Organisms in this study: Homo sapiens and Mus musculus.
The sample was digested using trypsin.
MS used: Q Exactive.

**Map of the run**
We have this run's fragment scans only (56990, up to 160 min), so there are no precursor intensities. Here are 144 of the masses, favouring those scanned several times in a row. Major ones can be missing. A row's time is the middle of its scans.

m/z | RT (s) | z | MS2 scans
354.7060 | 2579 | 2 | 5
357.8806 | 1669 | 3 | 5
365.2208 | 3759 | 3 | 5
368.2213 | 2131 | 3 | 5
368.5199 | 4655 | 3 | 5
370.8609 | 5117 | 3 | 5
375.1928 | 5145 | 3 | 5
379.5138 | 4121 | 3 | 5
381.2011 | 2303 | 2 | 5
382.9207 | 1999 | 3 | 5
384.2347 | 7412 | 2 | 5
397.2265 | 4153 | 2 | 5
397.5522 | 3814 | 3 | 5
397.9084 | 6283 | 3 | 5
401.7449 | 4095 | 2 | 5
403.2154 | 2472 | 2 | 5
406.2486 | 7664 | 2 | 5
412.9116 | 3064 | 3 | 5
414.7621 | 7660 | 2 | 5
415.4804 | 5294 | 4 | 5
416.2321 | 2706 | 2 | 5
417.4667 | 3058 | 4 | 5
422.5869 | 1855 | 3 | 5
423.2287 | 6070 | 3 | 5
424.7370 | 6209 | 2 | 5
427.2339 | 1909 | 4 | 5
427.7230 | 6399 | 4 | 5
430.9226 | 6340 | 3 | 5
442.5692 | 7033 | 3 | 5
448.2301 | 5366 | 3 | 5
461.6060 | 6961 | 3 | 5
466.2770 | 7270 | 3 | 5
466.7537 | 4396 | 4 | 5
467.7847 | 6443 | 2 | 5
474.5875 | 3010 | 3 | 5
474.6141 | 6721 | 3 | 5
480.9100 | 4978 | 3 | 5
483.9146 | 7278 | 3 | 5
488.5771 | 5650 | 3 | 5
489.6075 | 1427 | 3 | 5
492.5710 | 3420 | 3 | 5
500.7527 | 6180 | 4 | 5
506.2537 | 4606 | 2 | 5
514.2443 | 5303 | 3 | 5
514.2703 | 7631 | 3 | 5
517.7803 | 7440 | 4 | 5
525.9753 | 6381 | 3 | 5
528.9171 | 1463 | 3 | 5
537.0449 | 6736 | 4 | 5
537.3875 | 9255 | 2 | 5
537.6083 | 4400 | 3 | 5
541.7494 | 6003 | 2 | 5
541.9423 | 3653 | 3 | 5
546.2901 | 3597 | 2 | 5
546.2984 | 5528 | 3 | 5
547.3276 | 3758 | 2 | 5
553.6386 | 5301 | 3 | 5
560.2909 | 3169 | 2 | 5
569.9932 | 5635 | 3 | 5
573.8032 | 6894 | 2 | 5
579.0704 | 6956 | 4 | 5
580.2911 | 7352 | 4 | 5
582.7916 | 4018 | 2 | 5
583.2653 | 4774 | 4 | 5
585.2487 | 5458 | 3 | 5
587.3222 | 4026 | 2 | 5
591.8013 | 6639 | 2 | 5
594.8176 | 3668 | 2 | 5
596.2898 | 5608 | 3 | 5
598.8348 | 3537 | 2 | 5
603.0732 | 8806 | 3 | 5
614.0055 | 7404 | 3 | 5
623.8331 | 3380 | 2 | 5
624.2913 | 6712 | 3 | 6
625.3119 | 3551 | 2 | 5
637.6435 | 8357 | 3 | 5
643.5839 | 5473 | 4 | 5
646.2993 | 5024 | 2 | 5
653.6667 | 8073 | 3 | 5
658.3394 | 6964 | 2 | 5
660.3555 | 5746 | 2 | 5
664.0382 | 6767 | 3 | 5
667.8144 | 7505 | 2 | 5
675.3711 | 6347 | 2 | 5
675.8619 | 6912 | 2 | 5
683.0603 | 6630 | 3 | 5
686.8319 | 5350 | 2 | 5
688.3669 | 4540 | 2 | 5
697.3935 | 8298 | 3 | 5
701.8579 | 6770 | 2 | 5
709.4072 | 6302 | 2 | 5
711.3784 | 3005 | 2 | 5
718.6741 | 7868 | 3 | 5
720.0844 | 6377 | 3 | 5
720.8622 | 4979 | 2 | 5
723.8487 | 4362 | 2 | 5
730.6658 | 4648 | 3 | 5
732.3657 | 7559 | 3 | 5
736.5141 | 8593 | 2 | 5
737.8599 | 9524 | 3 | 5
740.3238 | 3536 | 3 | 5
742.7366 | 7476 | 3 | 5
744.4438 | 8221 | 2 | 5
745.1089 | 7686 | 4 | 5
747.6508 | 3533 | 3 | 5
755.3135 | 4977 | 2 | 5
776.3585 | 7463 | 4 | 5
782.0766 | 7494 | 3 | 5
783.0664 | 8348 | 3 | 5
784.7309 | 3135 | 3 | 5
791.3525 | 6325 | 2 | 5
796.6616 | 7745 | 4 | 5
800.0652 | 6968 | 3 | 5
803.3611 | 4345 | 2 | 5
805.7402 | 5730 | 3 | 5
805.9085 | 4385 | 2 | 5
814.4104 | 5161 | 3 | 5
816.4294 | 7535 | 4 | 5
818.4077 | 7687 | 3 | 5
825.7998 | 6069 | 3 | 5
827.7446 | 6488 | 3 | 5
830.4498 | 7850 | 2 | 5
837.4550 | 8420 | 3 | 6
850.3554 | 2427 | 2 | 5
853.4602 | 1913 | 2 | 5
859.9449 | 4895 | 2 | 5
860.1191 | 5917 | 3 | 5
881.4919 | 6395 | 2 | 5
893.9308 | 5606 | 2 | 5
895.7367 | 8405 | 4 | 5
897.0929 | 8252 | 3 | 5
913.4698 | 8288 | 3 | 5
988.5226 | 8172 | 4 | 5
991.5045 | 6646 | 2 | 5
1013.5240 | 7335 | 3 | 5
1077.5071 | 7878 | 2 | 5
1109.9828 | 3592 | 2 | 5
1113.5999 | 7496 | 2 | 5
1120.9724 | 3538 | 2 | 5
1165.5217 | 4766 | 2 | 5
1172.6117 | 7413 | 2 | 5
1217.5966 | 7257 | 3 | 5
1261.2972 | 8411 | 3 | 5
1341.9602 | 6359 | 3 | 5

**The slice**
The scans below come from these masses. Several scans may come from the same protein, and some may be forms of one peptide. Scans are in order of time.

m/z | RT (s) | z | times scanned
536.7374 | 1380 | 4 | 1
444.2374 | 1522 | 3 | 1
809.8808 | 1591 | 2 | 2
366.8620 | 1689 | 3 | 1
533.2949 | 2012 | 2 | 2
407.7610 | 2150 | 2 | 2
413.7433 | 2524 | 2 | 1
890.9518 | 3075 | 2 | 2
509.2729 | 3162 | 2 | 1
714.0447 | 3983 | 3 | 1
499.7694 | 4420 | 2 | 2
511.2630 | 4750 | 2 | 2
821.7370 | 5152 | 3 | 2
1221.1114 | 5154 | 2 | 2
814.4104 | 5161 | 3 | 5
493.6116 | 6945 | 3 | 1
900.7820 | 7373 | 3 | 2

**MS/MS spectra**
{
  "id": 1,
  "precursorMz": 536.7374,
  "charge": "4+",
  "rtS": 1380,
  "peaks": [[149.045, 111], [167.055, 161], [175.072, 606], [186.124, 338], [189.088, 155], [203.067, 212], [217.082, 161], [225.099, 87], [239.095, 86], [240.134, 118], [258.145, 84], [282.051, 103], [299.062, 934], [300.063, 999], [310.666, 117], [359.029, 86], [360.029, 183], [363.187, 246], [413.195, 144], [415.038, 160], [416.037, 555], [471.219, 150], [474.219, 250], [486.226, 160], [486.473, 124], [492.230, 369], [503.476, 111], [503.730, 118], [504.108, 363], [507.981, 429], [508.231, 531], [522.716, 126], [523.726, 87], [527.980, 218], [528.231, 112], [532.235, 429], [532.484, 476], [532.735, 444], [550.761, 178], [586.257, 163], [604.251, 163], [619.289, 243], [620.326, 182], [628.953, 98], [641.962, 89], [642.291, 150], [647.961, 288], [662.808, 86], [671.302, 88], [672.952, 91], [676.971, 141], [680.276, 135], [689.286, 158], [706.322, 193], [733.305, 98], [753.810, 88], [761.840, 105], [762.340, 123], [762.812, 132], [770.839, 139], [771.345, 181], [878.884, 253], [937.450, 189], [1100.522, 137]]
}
Top candidate: DSGKSEESSHYSTEKESEK (99%)
Ions assigned: 175.072 is a2; 186.124 is internal-GK; 189.088 is internal-ST; 203.067 is b2; 217.082 is internal-SE; 225.099 is internal-SH; 258.145 is y2-H2O; 310.666 is y5++; 363.187 is y3; 413.195 is y10+++; 471.219 is y12+++; 474.219 is y4-H2O; 486.226 is y17++++; 486.473 is y17++++ isotope; 492.230 is y4; 507.981 is y18++++; 508.231 is y18++++ isotope; 522.716 is b10++; 532.235 is p-H2O++++; 532.484 is p-NH3++++; 532.735 is p-NH3++++ isotope; 550.761 is y9++; 586.257 is y15+++; 604.251 is b6; 619.289 is y10++; 620.326 is y5; 628.953 is y16+++; 647.961 is y17+++; 662.808 is y11++; 676.971 is y18+++; 689.286 is b13-H2O++; 706.322 is y12++; 733.305 is b7; 753.810 is b14-H2O++; 761.840 is y13-H2O++; 762.340 is y13-H2O++ isotope; 762.812 is b14++; 770.839 is y13++; 771.345 is y13++ isotope; 878.884 is y15++; 937.450 is y8; 1100.522 is y9

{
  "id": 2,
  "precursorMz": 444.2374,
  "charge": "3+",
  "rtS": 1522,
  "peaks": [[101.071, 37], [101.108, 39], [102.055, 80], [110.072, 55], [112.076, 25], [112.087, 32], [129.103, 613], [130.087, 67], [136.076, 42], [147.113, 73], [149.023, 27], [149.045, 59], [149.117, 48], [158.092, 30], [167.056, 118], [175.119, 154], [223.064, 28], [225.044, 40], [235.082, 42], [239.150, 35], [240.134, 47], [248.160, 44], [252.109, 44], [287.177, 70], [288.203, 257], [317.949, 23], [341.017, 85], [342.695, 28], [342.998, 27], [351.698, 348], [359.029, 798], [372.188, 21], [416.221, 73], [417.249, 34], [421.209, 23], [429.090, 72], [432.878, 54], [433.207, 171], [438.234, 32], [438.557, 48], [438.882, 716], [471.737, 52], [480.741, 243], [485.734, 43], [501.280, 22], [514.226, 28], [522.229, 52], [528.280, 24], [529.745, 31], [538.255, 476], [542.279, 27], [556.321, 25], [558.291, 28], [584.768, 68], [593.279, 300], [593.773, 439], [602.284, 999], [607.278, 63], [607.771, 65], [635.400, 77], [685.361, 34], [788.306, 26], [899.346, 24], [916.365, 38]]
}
Top candidate: SKREPENELTK (90%)
Ions assigned: 101.108 is K immonium; 102.055 is E immonium; 112.087 is R-NH3 immonium; 129.103 is y1-H2O; 130.087 is y1-NH3; 147.113 is y1; 248.160 is y2; 421.209 is b7++; 438.234 is p-H2O+++; 438.557 is p-NH3+++; 485.734 is b8++; 501.280 is b4; 542.279 is b9++; 558.291 is y9++

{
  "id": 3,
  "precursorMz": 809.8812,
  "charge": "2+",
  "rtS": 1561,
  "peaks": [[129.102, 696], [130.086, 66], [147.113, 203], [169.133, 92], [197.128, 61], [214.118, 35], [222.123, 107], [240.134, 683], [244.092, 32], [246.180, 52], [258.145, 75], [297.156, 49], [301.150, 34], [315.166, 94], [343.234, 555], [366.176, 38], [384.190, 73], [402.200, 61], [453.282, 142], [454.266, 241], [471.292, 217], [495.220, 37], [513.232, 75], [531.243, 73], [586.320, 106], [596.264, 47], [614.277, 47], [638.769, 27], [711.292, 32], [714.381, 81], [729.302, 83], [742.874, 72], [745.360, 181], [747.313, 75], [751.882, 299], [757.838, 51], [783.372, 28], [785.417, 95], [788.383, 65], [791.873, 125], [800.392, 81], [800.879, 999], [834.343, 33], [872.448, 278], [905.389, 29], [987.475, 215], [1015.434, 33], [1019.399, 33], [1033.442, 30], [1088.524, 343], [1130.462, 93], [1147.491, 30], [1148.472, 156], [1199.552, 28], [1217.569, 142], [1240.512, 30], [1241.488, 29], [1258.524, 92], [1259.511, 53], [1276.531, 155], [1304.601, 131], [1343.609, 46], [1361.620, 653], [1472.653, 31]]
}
Top candidate: EKGSETDSAQDQPVK (99%)
Ions assigned: 129.102 is y1-H2O; 130.086 is y1-NH3; 147.113 is y1; 169.133 is internal-PV-CO; 197.128 is internal-PV; 240.134 is b2-H2O; 244.092 is internal-QD; 246.180 is y2; 258.145 is b2; 297.156 is b3-H2O; 315.166 is b3; 343.234 is y3; 384.190 is b4-H2O; 402.200 is b4; 453.282 is y4-H2O; 454.266 is y4-NH3; 471.292 is y4; 513.232 is b5-H2O; 531.243 is b5; 586.320 is y5; 614.277 is b6-H2O; 638.769 is b12++; 714.381 is y6; 729.302 is b7-H2O; 745.360 is y14++; 747.313 is b7; 785.417 is y7; 800.879 is p-H2O++; 834.343 is b8; 872.448 is y8; 905.389 is b9; 987.475 is y9; 1015.434 is b10-H2O; 1033.442 is b10; 1088.524 is y10; 1130.462 is b11-H2O; 1148.472 is b11; 1199.552 is y11-H2O; 1217.569 is y11; 1258.524 is b12-H2O; 1259.511 is b12-NH3; 1276.531 is b12; 1304.601 is y12; 1343.609 is y13-H2O; 1361.620 is y13; 1472.653 is b14

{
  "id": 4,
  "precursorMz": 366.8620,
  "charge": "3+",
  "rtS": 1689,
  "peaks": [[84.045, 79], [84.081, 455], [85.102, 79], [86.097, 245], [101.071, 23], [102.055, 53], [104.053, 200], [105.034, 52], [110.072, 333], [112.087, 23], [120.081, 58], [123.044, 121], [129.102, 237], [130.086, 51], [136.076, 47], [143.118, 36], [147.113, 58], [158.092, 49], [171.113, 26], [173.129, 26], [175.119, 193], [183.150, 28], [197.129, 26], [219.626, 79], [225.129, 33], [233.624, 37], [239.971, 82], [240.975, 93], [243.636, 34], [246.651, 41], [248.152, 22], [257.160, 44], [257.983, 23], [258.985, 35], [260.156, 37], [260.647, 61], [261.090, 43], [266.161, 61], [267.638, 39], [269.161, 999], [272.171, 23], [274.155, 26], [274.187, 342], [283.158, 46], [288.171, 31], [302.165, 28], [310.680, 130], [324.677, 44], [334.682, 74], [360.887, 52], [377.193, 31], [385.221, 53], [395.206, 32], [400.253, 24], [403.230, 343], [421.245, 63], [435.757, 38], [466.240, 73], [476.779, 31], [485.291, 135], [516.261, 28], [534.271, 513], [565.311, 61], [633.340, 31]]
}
Top candidate: HKEAVMEVR (99%)
Ions assigned: 84.045 is E-H2O immonium; 84.081 is K-NH3 immonium; 102.055 is E immonium; 104.053 is M immonium; 110.072 is H immonium; 112.087 is R-NH3 immonium; 158.092 is y1-NH3; 175.119 is y1; 233.624 is b4++; 248.152 is b2-H2O; 257.160 is y2-NH3; 266.161 is b2; 267.638 is y4++; 274.155 is b5-H2O++; 274.187 is y2; 283.158 is b5++; 377.193 is b3-H2O; 385.221 is y3-H2O; 395.206 is b3; 403.230 is y3; 466.240 is b4; 516.261 is y4-H2O; 534.271 is y4; 565.311 is b5; 633.340 is y5

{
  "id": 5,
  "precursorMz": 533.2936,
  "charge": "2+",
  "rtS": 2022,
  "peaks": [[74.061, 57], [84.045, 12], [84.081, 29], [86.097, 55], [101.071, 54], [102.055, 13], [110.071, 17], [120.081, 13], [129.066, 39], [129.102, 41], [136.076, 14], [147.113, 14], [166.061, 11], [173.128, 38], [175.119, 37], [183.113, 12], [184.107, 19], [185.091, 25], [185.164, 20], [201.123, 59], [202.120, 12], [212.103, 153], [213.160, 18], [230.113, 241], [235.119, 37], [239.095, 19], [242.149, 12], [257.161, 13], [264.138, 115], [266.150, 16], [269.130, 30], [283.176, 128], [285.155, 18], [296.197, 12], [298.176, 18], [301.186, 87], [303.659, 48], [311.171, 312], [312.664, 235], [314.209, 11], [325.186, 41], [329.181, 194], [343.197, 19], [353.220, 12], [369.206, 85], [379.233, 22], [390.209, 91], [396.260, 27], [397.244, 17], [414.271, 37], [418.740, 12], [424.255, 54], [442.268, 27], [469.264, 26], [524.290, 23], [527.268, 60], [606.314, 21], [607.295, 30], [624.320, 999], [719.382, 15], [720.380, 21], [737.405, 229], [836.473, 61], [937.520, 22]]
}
Top candidate: QTVYVRSGR (75%)
Ions assigned: 74.061 is T immonium; 84.045 is Q-NH3 immonium; 101.071 is a1; 136.076 is Y immonium; 175.119 is y1; 202.120 is a2; 212.103 is b2-H2O; 230.113 is b2; 301.186 is a3; 311.171 is b3-H2O; 329.181 is b3; 369.206 is y6++; 418.740 is y7++; 469.264 is y8++; 524.290 is p-H2O++; 720.380 is y6-NH3; 737.405 is y6; 836.473 is y7; 937.520 is y8

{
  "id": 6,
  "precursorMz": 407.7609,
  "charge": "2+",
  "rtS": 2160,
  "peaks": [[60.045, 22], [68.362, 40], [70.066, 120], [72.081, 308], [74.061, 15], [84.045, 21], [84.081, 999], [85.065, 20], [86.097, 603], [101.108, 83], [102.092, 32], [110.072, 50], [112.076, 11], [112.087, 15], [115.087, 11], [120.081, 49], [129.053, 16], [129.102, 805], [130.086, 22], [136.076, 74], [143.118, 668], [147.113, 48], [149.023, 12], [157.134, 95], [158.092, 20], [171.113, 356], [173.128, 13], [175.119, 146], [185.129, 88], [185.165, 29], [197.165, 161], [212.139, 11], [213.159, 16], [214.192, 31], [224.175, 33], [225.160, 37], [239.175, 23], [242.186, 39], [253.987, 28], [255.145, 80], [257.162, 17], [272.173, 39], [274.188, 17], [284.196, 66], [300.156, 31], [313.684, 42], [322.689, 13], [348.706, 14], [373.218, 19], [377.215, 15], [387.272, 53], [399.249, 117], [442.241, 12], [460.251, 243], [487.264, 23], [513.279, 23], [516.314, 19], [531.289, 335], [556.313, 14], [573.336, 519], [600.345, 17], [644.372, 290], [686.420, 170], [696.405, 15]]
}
Top candidate: KIGELVR (99%)
Ions assigned: 72.081 is V immonium; 84.045 is E-H2O immonium; 84.081 is K-NH3 immonium; 86.097 is L/I immonium; 101.108 is a1; 112.087 is R-NH3 immonium; 158.092 is y1-NH3; 175.119 is y1; 214.192 is a2; 224.175 is b2-H2O; 225.160 is b2-NH3; 242.186 is b2; 257.162 is y2-NH3; 274.188 is y2; 300.156 is internal-IGE; 387.272 is y3; 399.249 is p-NH3++; 516.314 is y4; 556.313 is y5-NH3; 573.336 is y5; 686.420 is y6
Likely co-fragmented peptide: AVLASTPR (2+, m/z 407.74): 171.113 is b2; 272.173 is y2; 284.196 is b3; 373.218 is y3; 460.251 is y4; 531.289 is y5; 644.372 is y6

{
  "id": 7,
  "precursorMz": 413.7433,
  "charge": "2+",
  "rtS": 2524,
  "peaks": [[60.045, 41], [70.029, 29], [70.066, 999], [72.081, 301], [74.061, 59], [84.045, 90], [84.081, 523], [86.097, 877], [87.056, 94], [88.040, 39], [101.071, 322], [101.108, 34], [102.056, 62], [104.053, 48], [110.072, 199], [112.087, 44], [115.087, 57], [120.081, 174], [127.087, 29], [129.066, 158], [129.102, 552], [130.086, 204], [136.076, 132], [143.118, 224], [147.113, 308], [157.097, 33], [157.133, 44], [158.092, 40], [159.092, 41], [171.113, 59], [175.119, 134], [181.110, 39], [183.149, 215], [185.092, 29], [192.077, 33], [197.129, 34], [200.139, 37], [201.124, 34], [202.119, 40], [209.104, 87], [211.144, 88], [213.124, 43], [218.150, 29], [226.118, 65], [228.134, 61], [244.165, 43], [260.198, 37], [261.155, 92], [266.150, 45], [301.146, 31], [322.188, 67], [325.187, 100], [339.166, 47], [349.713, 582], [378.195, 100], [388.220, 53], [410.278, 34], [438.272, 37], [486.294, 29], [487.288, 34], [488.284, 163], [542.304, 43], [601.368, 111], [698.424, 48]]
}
Top candidate: GAPLNINK (98%)
Ions assigned: 70.066 is P immonium; 84.081 is K-NH3 immonium; 86.097 is L/I immonium; 87.056 is N immonium; 101.071 is a2; 101.108 is K immonium; 129.066 is b2; 129.102 is y1-H2O; 130.086 is y1-NH3; 147.113 is y1; 183.149 is internal-PL-CO; 200.139 is internal-LN-CO; 211.144 is internal-PL; 226.118 is b3; 228.134 is internal-LN; 261.155 is y2; 325.187 is internal-PLN; 349.713 is y6++; 438.272 is internal-PLNI; 488.284 is y4; 601.368 is y5; 698.424 is y6

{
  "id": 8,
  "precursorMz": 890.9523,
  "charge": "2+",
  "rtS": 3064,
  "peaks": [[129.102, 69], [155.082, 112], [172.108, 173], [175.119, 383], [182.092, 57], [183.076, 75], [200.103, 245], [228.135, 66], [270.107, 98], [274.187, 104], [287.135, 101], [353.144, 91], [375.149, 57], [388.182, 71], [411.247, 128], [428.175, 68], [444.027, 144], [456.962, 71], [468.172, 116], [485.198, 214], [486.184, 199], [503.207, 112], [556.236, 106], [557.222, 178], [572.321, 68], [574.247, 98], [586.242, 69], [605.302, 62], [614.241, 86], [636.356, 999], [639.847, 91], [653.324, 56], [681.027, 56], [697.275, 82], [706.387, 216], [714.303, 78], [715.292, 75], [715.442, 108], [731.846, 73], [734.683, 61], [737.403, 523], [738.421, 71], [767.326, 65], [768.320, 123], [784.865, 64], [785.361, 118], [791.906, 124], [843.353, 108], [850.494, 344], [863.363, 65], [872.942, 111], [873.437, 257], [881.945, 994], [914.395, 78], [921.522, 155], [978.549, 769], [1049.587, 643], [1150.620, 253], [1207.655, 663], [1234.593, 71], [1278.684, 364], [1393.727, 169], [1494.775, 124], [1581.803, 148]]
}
Top candidate: QASTDAGTAGALTPQHVR (99%)
Ions assigned: 172.108 is a2; 175.119 is y1; 182.092 is b2-H2O; 183.076 is b2-NH3; 200.103 is b2; 270.107 is b3-NH3; 274.187 is y2; 287.135 is b3; 375.149 is internal-ASTD; 388.182 is b4; 411.247 is y3; 485.198 is b5-H2O; 486.184 is b5-NH3; 503.207 is b5; 556.236 is b6-H2O; 557.222 is b6-NH3; 574.247 is b6; 614.241 is b7-NH3; 636.356 is y5; 639.847 is y13++; 714.303 is b8-H2O; 715.292 is b8-NH3; 737.403 is y6; 843.353 is b10-NH3; 850.494 is y7; 881.945 is p-H2O++; 914.395 is b11-NH3; 921.522 is y8; 978.549 is y9; 1049.587 is y10; 1150.620 is y11; 1207.655 is y12; 1278.684 is y13; 1393.727 is y14; 1494.775 is y15; 1581.803 is y16

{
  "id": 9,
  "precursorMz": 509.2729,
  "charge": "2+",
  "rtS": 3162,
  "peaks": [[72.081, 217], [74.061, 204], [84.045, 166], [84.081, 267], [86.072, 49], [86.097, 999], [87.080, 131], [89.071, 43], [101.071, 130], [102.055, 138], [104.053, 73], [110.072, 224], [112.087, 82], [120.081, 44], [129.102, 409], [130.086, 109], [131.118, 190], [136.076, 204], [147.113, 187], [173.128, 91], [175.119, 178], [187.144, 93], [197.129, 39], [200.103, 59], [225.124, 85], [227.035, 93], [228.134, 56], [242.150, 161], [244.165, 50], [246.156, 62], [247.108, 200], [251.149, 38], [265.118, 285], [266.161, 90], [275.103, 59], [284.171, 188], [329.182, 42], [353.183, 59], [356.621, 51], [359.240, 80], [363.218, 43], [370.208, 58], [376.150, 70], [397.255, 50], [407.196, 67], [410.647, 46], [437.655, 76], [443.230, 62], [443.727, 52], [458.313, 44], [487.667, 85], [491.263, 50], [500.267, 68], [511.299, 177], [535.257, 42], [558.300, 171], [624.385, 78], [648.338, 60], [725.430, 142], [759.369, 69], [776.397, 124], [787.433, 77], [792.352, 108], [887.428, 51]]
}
Top candidate: LQQLQMEK (95%)
Ions assigned: 84.045 is E-H2O immonium; 84.081 is K-NH3 immonium; 86.097 is L/I immonium; 101.071 is Q immonium; 102.055 is E immonium; 104.053 is M immonium; 129.102 is y1-H2O; 130.086 is y1-NH3; 147.113 is y1; 225.124 is b2-NH3; 242.150 is b2; 353.183 is b3-NH3; 370.208 is b3; 407.196 is y3; 443.727 is y7-H2O++; 500.267 is p-H2O++; 535.257 is y4; 648.338 is y5; 759.369 is y6-NH3; 776.397 is y6; 887.428 is y7-NH3

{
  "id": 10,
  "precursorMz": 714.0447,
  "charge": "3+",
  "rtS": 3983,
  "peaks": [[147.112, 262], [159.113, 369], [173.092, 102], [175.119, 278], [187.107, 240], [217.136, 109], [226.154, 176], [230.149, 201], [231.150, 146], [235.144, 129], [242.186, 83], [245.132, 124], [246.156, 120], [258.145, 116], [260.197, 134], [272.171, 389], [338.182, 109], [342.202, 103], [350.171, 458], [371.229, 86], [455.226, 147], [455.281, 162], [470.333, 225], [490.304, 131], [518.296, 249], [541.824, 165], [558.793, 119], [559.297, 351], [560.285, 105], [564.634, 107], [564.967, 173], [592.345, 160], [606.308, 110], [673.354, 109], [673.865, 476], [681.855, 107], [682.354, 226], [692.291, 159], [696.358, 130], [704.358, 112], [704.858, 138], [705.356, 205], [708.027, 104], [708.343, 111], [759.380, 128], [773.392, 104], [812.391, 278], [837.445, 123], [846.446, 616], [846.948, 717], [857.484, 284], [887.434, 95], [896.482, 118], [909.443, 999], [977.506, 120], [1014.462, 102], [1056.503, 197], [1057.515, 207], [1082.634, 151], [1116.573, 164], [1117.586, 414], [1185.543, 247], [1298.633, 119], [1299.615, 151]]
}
Top candidate: SVYVPGN(deam)HTHQASYKPLLK (60%); SVYVPGNHTHQ(deam)ASYKPLLK (10%)
These differ only in where the modification sits.
Ions assigned (first sequence): 147.112 is y1; 159.113 is a2; 187.107 is b2; 242.186 is y2-H2O; 260.197 is y2; 350.171 is b3; 470.333 is y4; 837.445 is y15-H2O++; 846.446 is y15++; 846.948 is y15++ isotope; 977.506 is y17++

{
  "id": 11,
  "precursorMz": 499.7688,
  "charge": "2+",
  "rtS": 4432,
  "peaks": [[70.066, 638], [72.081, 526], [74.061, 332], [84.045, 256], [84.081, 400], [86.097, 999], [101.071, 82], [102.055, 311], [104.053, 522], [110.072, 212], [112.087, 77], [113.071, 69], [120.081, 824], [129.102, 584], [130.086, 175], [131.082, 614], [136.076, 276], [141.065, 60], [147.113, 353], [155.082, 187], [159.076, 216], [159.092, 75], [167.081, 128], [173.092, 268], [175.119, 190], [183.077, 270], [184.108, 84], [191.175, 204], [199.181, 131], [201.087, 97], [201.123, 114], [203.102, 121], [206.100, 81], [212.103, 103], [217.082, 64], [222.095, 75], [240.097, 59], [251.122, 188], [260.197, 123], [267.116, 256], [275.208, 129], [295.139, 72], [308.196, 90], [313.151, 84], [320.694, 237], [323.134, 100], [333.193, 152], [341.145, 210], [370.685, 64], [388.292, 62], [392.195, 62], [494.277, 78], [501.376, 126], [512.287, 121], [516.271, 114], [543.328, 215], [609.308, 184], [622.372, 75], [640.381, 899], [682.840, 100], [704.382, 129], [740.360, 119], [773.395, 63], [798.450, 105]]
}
Top candidate: EAGTPPLWK (99%)
Ions assigned: 70.066 is P immonium; 74.061 is T immonium; 84.045 is E-H2O immonium; 84.081 is K-NH3 immonium; 86.097 is L/I immonium; 102.055 is a1; 129.102 is y1-H2O; 130.086 is y1-NH3; 147.113 is y1; 159.092 is W immonium; 173.092 is a2; 183.077 is b2-H2O; 201.087 is b2; 240.097 is b3-H2O; 308.196 is internal-PPL; 320.694 is y5++; 333.193 is y2; 341.145 is b4-H2O; 494.277 is internal-PPLW; 543.328 is y4; 640.381 is y5; 798.450 is y7

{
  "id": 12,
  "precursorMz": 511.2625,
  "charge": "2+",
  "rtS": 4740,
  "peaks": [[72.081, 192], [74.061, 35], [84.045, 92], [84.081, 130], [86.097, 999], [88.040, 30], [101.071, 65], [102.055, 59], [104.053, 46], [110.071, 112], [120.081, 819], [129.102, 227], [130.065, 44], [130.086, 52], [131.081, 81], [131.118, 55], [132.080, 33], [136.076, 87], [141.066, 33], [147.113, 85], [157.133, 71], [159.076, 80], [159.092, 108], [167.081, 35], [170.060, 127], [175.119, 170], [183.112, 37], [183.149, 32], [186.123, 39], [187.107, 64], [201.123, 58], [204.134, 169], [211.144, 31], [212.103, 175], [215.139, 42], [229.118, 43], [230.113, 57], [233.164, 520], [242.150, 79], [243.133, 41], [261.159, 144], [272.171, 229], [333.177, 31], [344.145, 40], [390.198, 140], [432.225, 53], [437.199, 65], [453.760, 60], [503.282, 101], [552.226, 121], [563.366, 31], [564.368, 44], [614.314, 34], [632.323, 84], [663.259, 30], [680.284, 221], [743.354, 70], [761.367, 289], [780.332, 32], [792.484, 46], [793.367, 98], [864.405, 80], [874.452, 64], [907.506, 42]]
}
Top candidate: FLEELGEGK (99%)
Ions assigned: 84.045 is E-H2O immonium; 84.081 is K-NH3 immonium; 86.097 is L/I immonium; 102.055 is E immonium; 120.081 is F immonium; 129.102 is y1-H2O; 130.086 is y1-NH3; 147.113 is y1; 186.123 is y2-H2O; 187.107 is y2-NH3; 204.134 is y2; 215.139 is internal-LE-CO; 233.164 is a2; 243.133 is internal-LE; 261.159 is b2; 333.177 is y3; 390.198 is b3; 503.282 is y5; 614.314 is b5-H2O; 632.323 is b5; 743.354 is y7-H2O; 761.367 is y7; 874.452 is y8

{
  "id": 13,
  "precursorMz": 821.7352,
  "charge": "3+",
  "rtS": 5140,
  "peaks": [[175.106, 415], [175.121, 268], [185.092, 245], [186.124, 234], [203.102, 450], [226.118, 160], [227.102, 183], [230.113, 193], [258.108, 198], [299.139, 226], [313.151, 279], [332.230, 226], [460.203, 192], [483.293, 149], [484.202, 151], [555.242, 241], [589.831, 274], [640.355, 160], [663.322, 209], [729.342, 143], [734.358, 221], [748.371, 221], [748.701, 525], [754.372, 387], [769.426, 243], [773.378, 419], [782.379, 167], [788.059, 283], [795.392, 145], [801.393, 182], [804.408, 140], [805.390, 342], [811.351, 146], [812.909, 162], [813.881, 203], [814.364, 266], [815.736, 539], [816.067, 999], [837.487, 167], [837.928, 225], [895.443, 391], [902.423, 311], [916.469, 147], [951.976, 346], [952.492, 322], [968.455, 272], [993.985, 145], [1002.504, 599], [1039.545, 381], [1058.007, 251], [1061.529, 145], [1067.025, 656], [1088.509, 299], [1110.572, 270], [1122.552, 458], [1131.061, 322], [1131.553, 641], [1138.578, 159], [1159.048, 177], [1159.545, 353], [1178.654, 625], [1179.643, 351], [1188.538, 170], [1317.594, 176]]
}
Top candidate: TTQETIDKTANQASDTFSGIGKK and a sodium ion in place of a proton (+21.982 Da), position not fixed by the fragments (90%)
Ions assigned: 175.106 is a2; 185.092 is b2-H2O; 186.124 is internal-GK; 203.102 is b2; 230.113 is internal-TQ; 258.108 is internal-QE; 313.151 is b3-H2O; 332.230 is y3; 460.203 is b4; 754.372 is y15-NH3++; 788.059 is y22+++; 811.351 is b7; 813.881 is b15++; 815.736 is p-H2O+++; 816.067 is p-NH3+++; 837.487 is y8; 895.443 is y17++; 951.976 is y18++; 952.492 is y9; 993.985 is y19-NH3++; 1002.504 is y19++; 1039.545 is y10; 1058.007 is y20-H2O++; 1067.025 is y20++; 1110.572 is y11; 1122.552 is y21-NH3++; 1131.061 is y21++; 1131.553 is y21++ isotope; 1159.048 is b22++; 1159.545 is b22++ isotope

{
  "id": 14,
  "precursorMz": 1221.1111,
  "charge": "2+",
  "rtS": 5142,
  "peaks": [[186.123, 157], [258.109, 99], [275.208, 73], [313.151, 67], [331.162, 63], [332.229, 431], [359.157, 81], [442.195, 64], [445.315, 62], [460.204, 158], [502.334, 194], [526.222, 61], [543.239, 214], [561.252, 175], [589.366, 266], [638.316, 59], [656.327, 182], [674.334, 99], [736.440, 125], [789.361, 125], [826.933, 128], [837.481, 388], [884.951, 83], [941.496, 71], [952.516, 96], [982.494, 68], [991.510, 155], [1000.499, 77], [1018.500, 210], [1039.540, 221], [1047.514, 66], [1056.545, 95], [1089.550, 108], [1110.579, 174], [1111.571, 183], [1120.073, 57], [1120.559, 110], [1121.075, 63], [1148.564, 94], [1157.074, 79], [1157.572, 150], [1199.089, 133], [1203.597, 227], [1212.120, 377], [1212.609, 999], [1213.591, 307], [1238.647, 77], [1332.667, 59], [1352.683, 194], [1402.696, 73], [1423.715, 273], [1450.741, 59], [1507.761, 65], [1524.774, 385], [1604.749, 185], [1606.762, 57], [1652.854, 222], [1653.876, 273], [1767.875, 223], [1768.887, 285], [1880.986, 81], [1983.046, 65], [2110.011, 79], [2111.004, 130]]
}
Compared with scan 13, this peptide measures about 21.98 Da lighter. Shared peaks include that scan's b4, y3, y8, y10 and y11. Shifted by that mass, divided by the ion's charge: scan 13's b7 to 789.361, y19++ to 991.510, y21++ to 1120.073.
Top candidate: TTQETIDKTANQASDTFSGIGKK (99%)
Ions assigned: 186.123 is internal-GK; 258.109 is internal-QE; 275.208 is y2; 313.151 is b3-H2O; 331.162 is b3; 332.229 is y3; 359.157 is internal-TQE; 442.195 is b4-H2O; 445.315 is y4; 460.204 is b4; 502.334 is y5; 543.239 is b5-H2O; 561.252 is b5; 589.366 is y6; 656.327 is b6-H2O; 674.334 is b6; 736.440 is y7; 789.361 is b7; 826.933 is y16++; 837.481 is y8; 952.516 is y9; 982.494 is y19-H2O++; 991.510 is y19++; 1000.499 is b9-H2O; 1018.500 is b9; 1039.540 is y10; 1047.514 is y20-NH3++; 1089.550 is b10; 1110.579 is y11; 1111.571 is y21-NH3++; 1120.073 is y21++; 1203.597 is b11; 1212.120 is p-H2O++; 1212.609 is p-NH3++; 1238.647 is y12; 1352.683 is y13; 1402.696 is b13; 1423.715 is y14; 1507.761 is y15-NH3; 1524.774 is y15; 1604.749 is b15; 1652.854 is y16; 1767.875 is y17; 1768.887 is y17 isotope; 1880.986 is y18; 2110.011 is b20; 2111.004 is b20 isotope

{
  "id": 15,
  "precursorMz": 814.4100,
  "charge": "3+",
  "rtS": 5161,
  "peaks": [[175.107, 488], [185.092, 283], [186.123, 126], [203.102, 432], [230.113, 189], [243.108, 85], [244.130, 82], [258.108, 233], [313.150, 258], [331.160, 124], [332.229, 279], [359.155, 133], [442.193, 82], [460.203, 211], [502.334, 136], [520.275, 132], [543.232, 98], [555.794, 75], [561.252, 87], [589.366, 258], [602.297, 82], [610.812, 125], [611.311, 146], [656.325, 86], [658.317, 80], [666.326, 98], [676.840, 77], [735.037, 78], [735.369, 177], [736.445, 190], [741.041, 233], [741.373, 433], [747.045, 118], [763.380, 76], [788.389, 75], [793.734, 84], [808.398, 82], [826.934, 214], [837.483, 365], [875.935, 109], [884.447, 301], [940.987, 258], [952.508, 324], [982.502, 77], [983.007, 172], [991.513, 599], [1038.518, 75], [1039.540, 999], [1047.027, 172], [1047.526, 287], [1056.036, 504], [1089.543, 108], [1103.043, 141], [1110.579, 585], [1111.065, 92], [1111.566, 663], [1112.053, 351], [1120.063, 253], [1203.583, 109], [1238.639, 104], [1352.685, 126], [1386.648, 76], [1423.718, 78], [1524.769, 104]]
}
Same neutral mass as scan 14, in a different charge state and at about the same time. Recurring here: scan 14's y11, y12, y13, y14, y15, y16++, y19++ and y21++.
Top candidate: TTQETIDKTANQASDTFSGIGKK (99%)
Ions assigned: 175.107 is a2; 185.092 is b2-H2O; 186.123 is internal-GK; 203.102 is b2; 230.113 is internal-TQ; 243.108 is internal-NQ; 244.130 is internal-DK; 258.108 is internal-QE; 313.150 is b3-H2O; 331.160 is b3; 332.229 is y3; 359.155 is internal-TQE; 442.193 is b4-H2O; 460.203 is b4; 502.334 is y5; 520.275 is y10++; 555.794 is y11++; 561.252 is b5; 589.366 is y6; 602.297 is b11++; 610.812 is y12-H2O++; 611.311 is y12-NH3++; 656.325 is b6-H2O; 666.326 is b12++; 676.840 is y13++; 747.045 is y21+++; 808.398 is p-H2O+++; 826.934 is y16++; 837.483 is y8; 875.935 is y17-NH3++; 884.447 is y17++; 940.987 is y18++; 952.508 is y9; 982.502 is y19-H2O++; 983.007 is y19-NH3++; 991.513 is y19++; 1039.540 is y10; 1047.027 is y20-H2O++; 1047.526 is y20-NH3++; 1056.036 is y20++; 1089.543 is b10; 1110.579 is y11; 1111.065 is y21-H2O++; 1120.063 is y21++; 1203.583 is b11; 1238.639 is y12; 1352.685 is y13; 1423.718 is y14; 1524.769 is y15

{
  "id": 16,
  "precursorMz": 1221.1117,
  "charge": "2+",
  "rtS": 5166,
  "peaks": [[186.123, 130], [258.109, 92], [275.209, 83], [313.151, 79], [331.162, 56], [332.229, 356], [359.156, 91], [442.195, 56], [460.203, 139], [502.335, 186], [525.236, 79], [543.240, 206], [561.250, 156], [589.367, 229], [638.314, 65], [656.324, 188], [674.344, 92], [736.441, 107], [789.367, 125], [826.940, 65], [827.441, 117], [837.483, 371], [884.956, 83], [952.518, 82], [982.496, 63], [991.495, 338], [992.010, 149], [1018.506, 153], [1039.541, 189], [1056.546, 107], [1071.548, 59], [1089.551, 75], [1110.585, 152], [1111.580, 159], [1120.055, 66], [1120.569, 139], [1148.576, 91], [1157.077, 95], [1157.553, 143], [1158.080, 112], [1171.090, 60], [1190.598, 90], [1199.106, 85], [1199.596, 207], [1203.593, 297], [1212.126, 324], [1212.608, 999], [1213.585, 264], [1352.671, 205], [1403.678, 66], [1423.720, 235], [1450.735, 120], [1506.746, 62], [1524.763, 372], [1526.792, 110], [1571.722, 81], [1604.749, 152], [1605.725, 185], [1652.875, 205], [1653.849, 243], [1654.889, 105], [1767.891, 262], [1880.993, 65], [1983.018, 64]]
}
Same neutral mass as scan 15, at another charge and at about the same time. Recurring here: that scan's y10, y11, y13, y14, y15, y16++, y19++ and y21++.
Top candidate: TTQETIDKTANQASDTFSGIGKK (99%)
Ions assigned: 186.123 is internal-GK; 258.109 is internal-QE; 275.209 is y2; 313.151 is b3-H2O; 331.162 is b3; 332.229 is y3; 359.156 is internal-TQE; 442.195 is b4-H2O; 460.203 is b4; 502.335 is y5; 543.240 is b5-H2O; 561.250 is b5; 589.367 is y6; 656.324 is b6-H2O; 674.344 is b6; 736.441 is y7; 789.367 is b7; 826.940 is y16++; 827.441 is y16++ isotope; 837.483 is y8; 952.518 is y9; 982.496 is y19-H2O++; 991.495 is y19++; 1018.506 is b9; 1039.541 is y10; 1071.548 is b10-H2O; 1089.551 is b10; 1110.585 is y11; 1111.580 is y11 isotope; 1120.055 is y21++; 1203.593 is b11; 1212.126 is p-H2O++; 1212.608 is p-NH3++; 1352.671 is y13; 1423.720 is y14; 1506.746 is y15-H2O; 1524.763 is y15; 1604.749 is b15; 1652.875 is y16; 1767.891 is y17; 1880.993 is y18

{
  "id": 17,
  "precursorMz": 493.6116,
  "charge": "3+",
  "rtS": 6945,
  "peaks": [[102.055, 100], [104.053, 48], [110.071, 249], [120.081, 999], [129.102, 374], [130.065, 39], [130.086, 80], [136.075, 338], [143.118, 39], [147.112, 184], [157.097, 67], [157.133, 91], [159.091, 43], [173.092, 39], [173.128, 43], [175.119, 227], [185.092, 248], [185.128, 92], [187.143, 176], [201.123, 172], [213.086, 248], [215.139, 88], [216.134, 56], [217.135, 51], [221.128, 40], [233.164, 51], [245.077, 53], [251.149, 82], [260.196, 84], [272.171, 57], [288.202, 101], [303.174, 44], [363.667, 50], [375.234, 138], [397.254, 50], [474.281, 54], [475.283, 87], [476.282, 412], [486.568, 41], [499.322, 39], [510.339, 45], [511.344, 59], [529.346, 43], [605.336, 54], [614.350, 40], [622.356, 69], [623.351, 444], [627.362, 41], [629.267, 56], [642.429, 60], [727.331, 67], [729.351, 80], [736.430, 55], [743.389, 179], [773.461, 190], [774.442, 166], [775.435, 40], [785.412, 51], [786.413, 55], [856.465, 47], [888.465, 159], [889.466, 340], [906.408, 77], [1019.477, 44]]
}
Top candidate: SKIAVDELFTSLR (99%)
Ions assigned: 102.055 is E immonium; 120.081 is F immonium; 175.119 is y1; 216.134 is b2; 288.202 is y2; 303.174 is y5-H2O++; 375.234 is y3; 476.282 is y4; 499.322 is b5; 605.336 is y5-H2O; 614.350 is b6; 623.351 is y5; 736.430 is y6; 743.389 is b7; 856.465 is b8

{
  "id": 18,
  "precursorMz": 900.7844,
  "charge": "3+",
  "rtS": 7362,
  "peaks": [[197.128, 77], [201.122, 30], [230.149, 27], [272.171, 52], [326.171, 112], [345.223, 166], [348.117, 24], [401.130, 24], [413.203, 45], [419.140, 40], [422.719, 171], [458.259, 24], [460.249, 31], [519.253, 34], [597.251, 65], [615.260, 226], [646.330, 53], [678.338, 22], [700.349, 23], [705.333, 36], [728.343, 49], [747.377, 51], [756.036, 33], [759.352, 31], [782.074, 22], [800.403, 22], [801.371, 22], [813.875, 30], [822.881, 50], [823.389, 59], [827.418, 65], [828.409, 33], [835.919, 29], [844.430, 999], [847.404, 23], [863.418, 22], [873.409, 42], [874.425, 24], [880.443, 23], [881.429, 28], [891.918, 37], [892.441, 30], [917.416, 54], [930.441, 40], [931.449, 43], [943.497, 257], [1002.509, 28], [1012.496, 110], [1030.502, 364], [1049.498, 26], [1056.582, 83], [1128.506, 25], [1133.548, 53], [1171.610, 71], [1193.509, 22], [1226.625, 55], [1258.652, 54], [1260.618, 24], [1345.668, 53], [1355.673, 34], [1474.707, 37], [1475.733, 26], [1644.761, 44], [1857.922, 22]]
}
Top candidate: TKVEN(deam)GEGTIPVESSDIVPTWDGIR (95%)
Ions assigned: 197.128 is internal-PV; 230.149 is b2; 326.171 is internal-PVE; 345.223 is y3; 413.203 is internal-PVES; 419.140 is internal-ESSD; 422.719 is y7++; 458.259 is b4; 460.249 is y4; 615.260 is internal-PVESSD; 646.330 is y5; 678.338 is b13++; 747.377 is y6; 759.352 is b7; 813.875 is b16-H2O++; 822.881 is b16++; 823.389 is b16++ isotope; 835.919 is y15++; 844.430 is y7; 917.416 is b9; 943.497 is y8; 1002.509 is a10; 1012.496 is b10-H2O; 1030.502 is b10; 1056.582 is y9; 1171.610 is y10; 1226.625 is b12; 1258.652 is y11; 1345.668 is y12; 1355.673 is b13; 1474.707 is y13; 1644.761 is b16

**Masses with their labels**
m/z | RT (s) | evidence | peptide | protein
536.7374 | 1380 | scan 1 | DSGKSEESSHYSTEKESEK | ADAR
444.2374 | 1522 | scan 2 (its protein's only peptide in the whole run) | SKREPENELTK | THADA (rests on one peptide)
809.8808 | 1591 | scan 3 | EKGSETDSAQDQPVK | NMT1
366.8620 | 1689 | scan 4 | HKEAVMEVR | SCFD2
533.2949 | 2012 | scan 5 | QTVYVRSGR (uncertain) | -
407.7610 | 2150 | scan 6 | KIGELVR | ADAR
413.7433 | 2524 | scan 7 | GAPLNINK | TBC1D5
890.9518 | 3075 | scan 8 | QASTDAGTAGALTPQHVR | YAP1
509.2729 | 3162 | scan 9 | LQQLQMEK | YAP1
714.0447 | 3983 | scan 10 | SVYVPGN(deam)HTHQASYKPLLK (uncertain) | SCFD2, if the peptide is right
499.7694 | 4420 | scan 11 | EAGTPPLWK | ADAR
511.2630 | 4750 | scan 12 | FLEELGEGK | ADAR
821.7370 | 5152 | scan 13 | TTQETIDKTANQASDTFSGIGKK, carrying a sodium ion in place of a proton (+21.982 Da) at an undetermined site | ADIRF
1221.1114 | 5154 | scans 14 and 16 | TTQETIDKTANQASDTFSGIGKK | ADIRF
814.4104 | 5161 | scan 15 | TTQETIDKTANQASDTFSGIGKK | ADIRF
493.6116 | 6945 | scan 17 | SKIAVDELFTSLR | SCFD2
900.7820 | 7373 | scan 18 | TKVEN(deam)GEGTIPVESSDIVPTWDGIR | ADAR

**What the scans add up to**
- Scans 1, 6, 11, 12 and 18: 5 peptides of Double-stranded RNA-specific adenosine deaminase (ADAR, P55265). These scans cover residues 146-154, 188-196, 577-595, 715-721 and 1002-1026 of its 1226 residues.
- Scans 4 and 17: 2 peptides of Sec1 family domain-containing protein 2 (SCFD2, Q8WU76). These scans cover residues 352-360 and 533-545 of its 684 residues. Scan 10 may belong here too.
- Scans 8 and 9: 2 peptides of Transcriptional coactivator YAP1 (YAP1, P46937). These scans cover residues 107-124 and 308-315 of its 504 residues.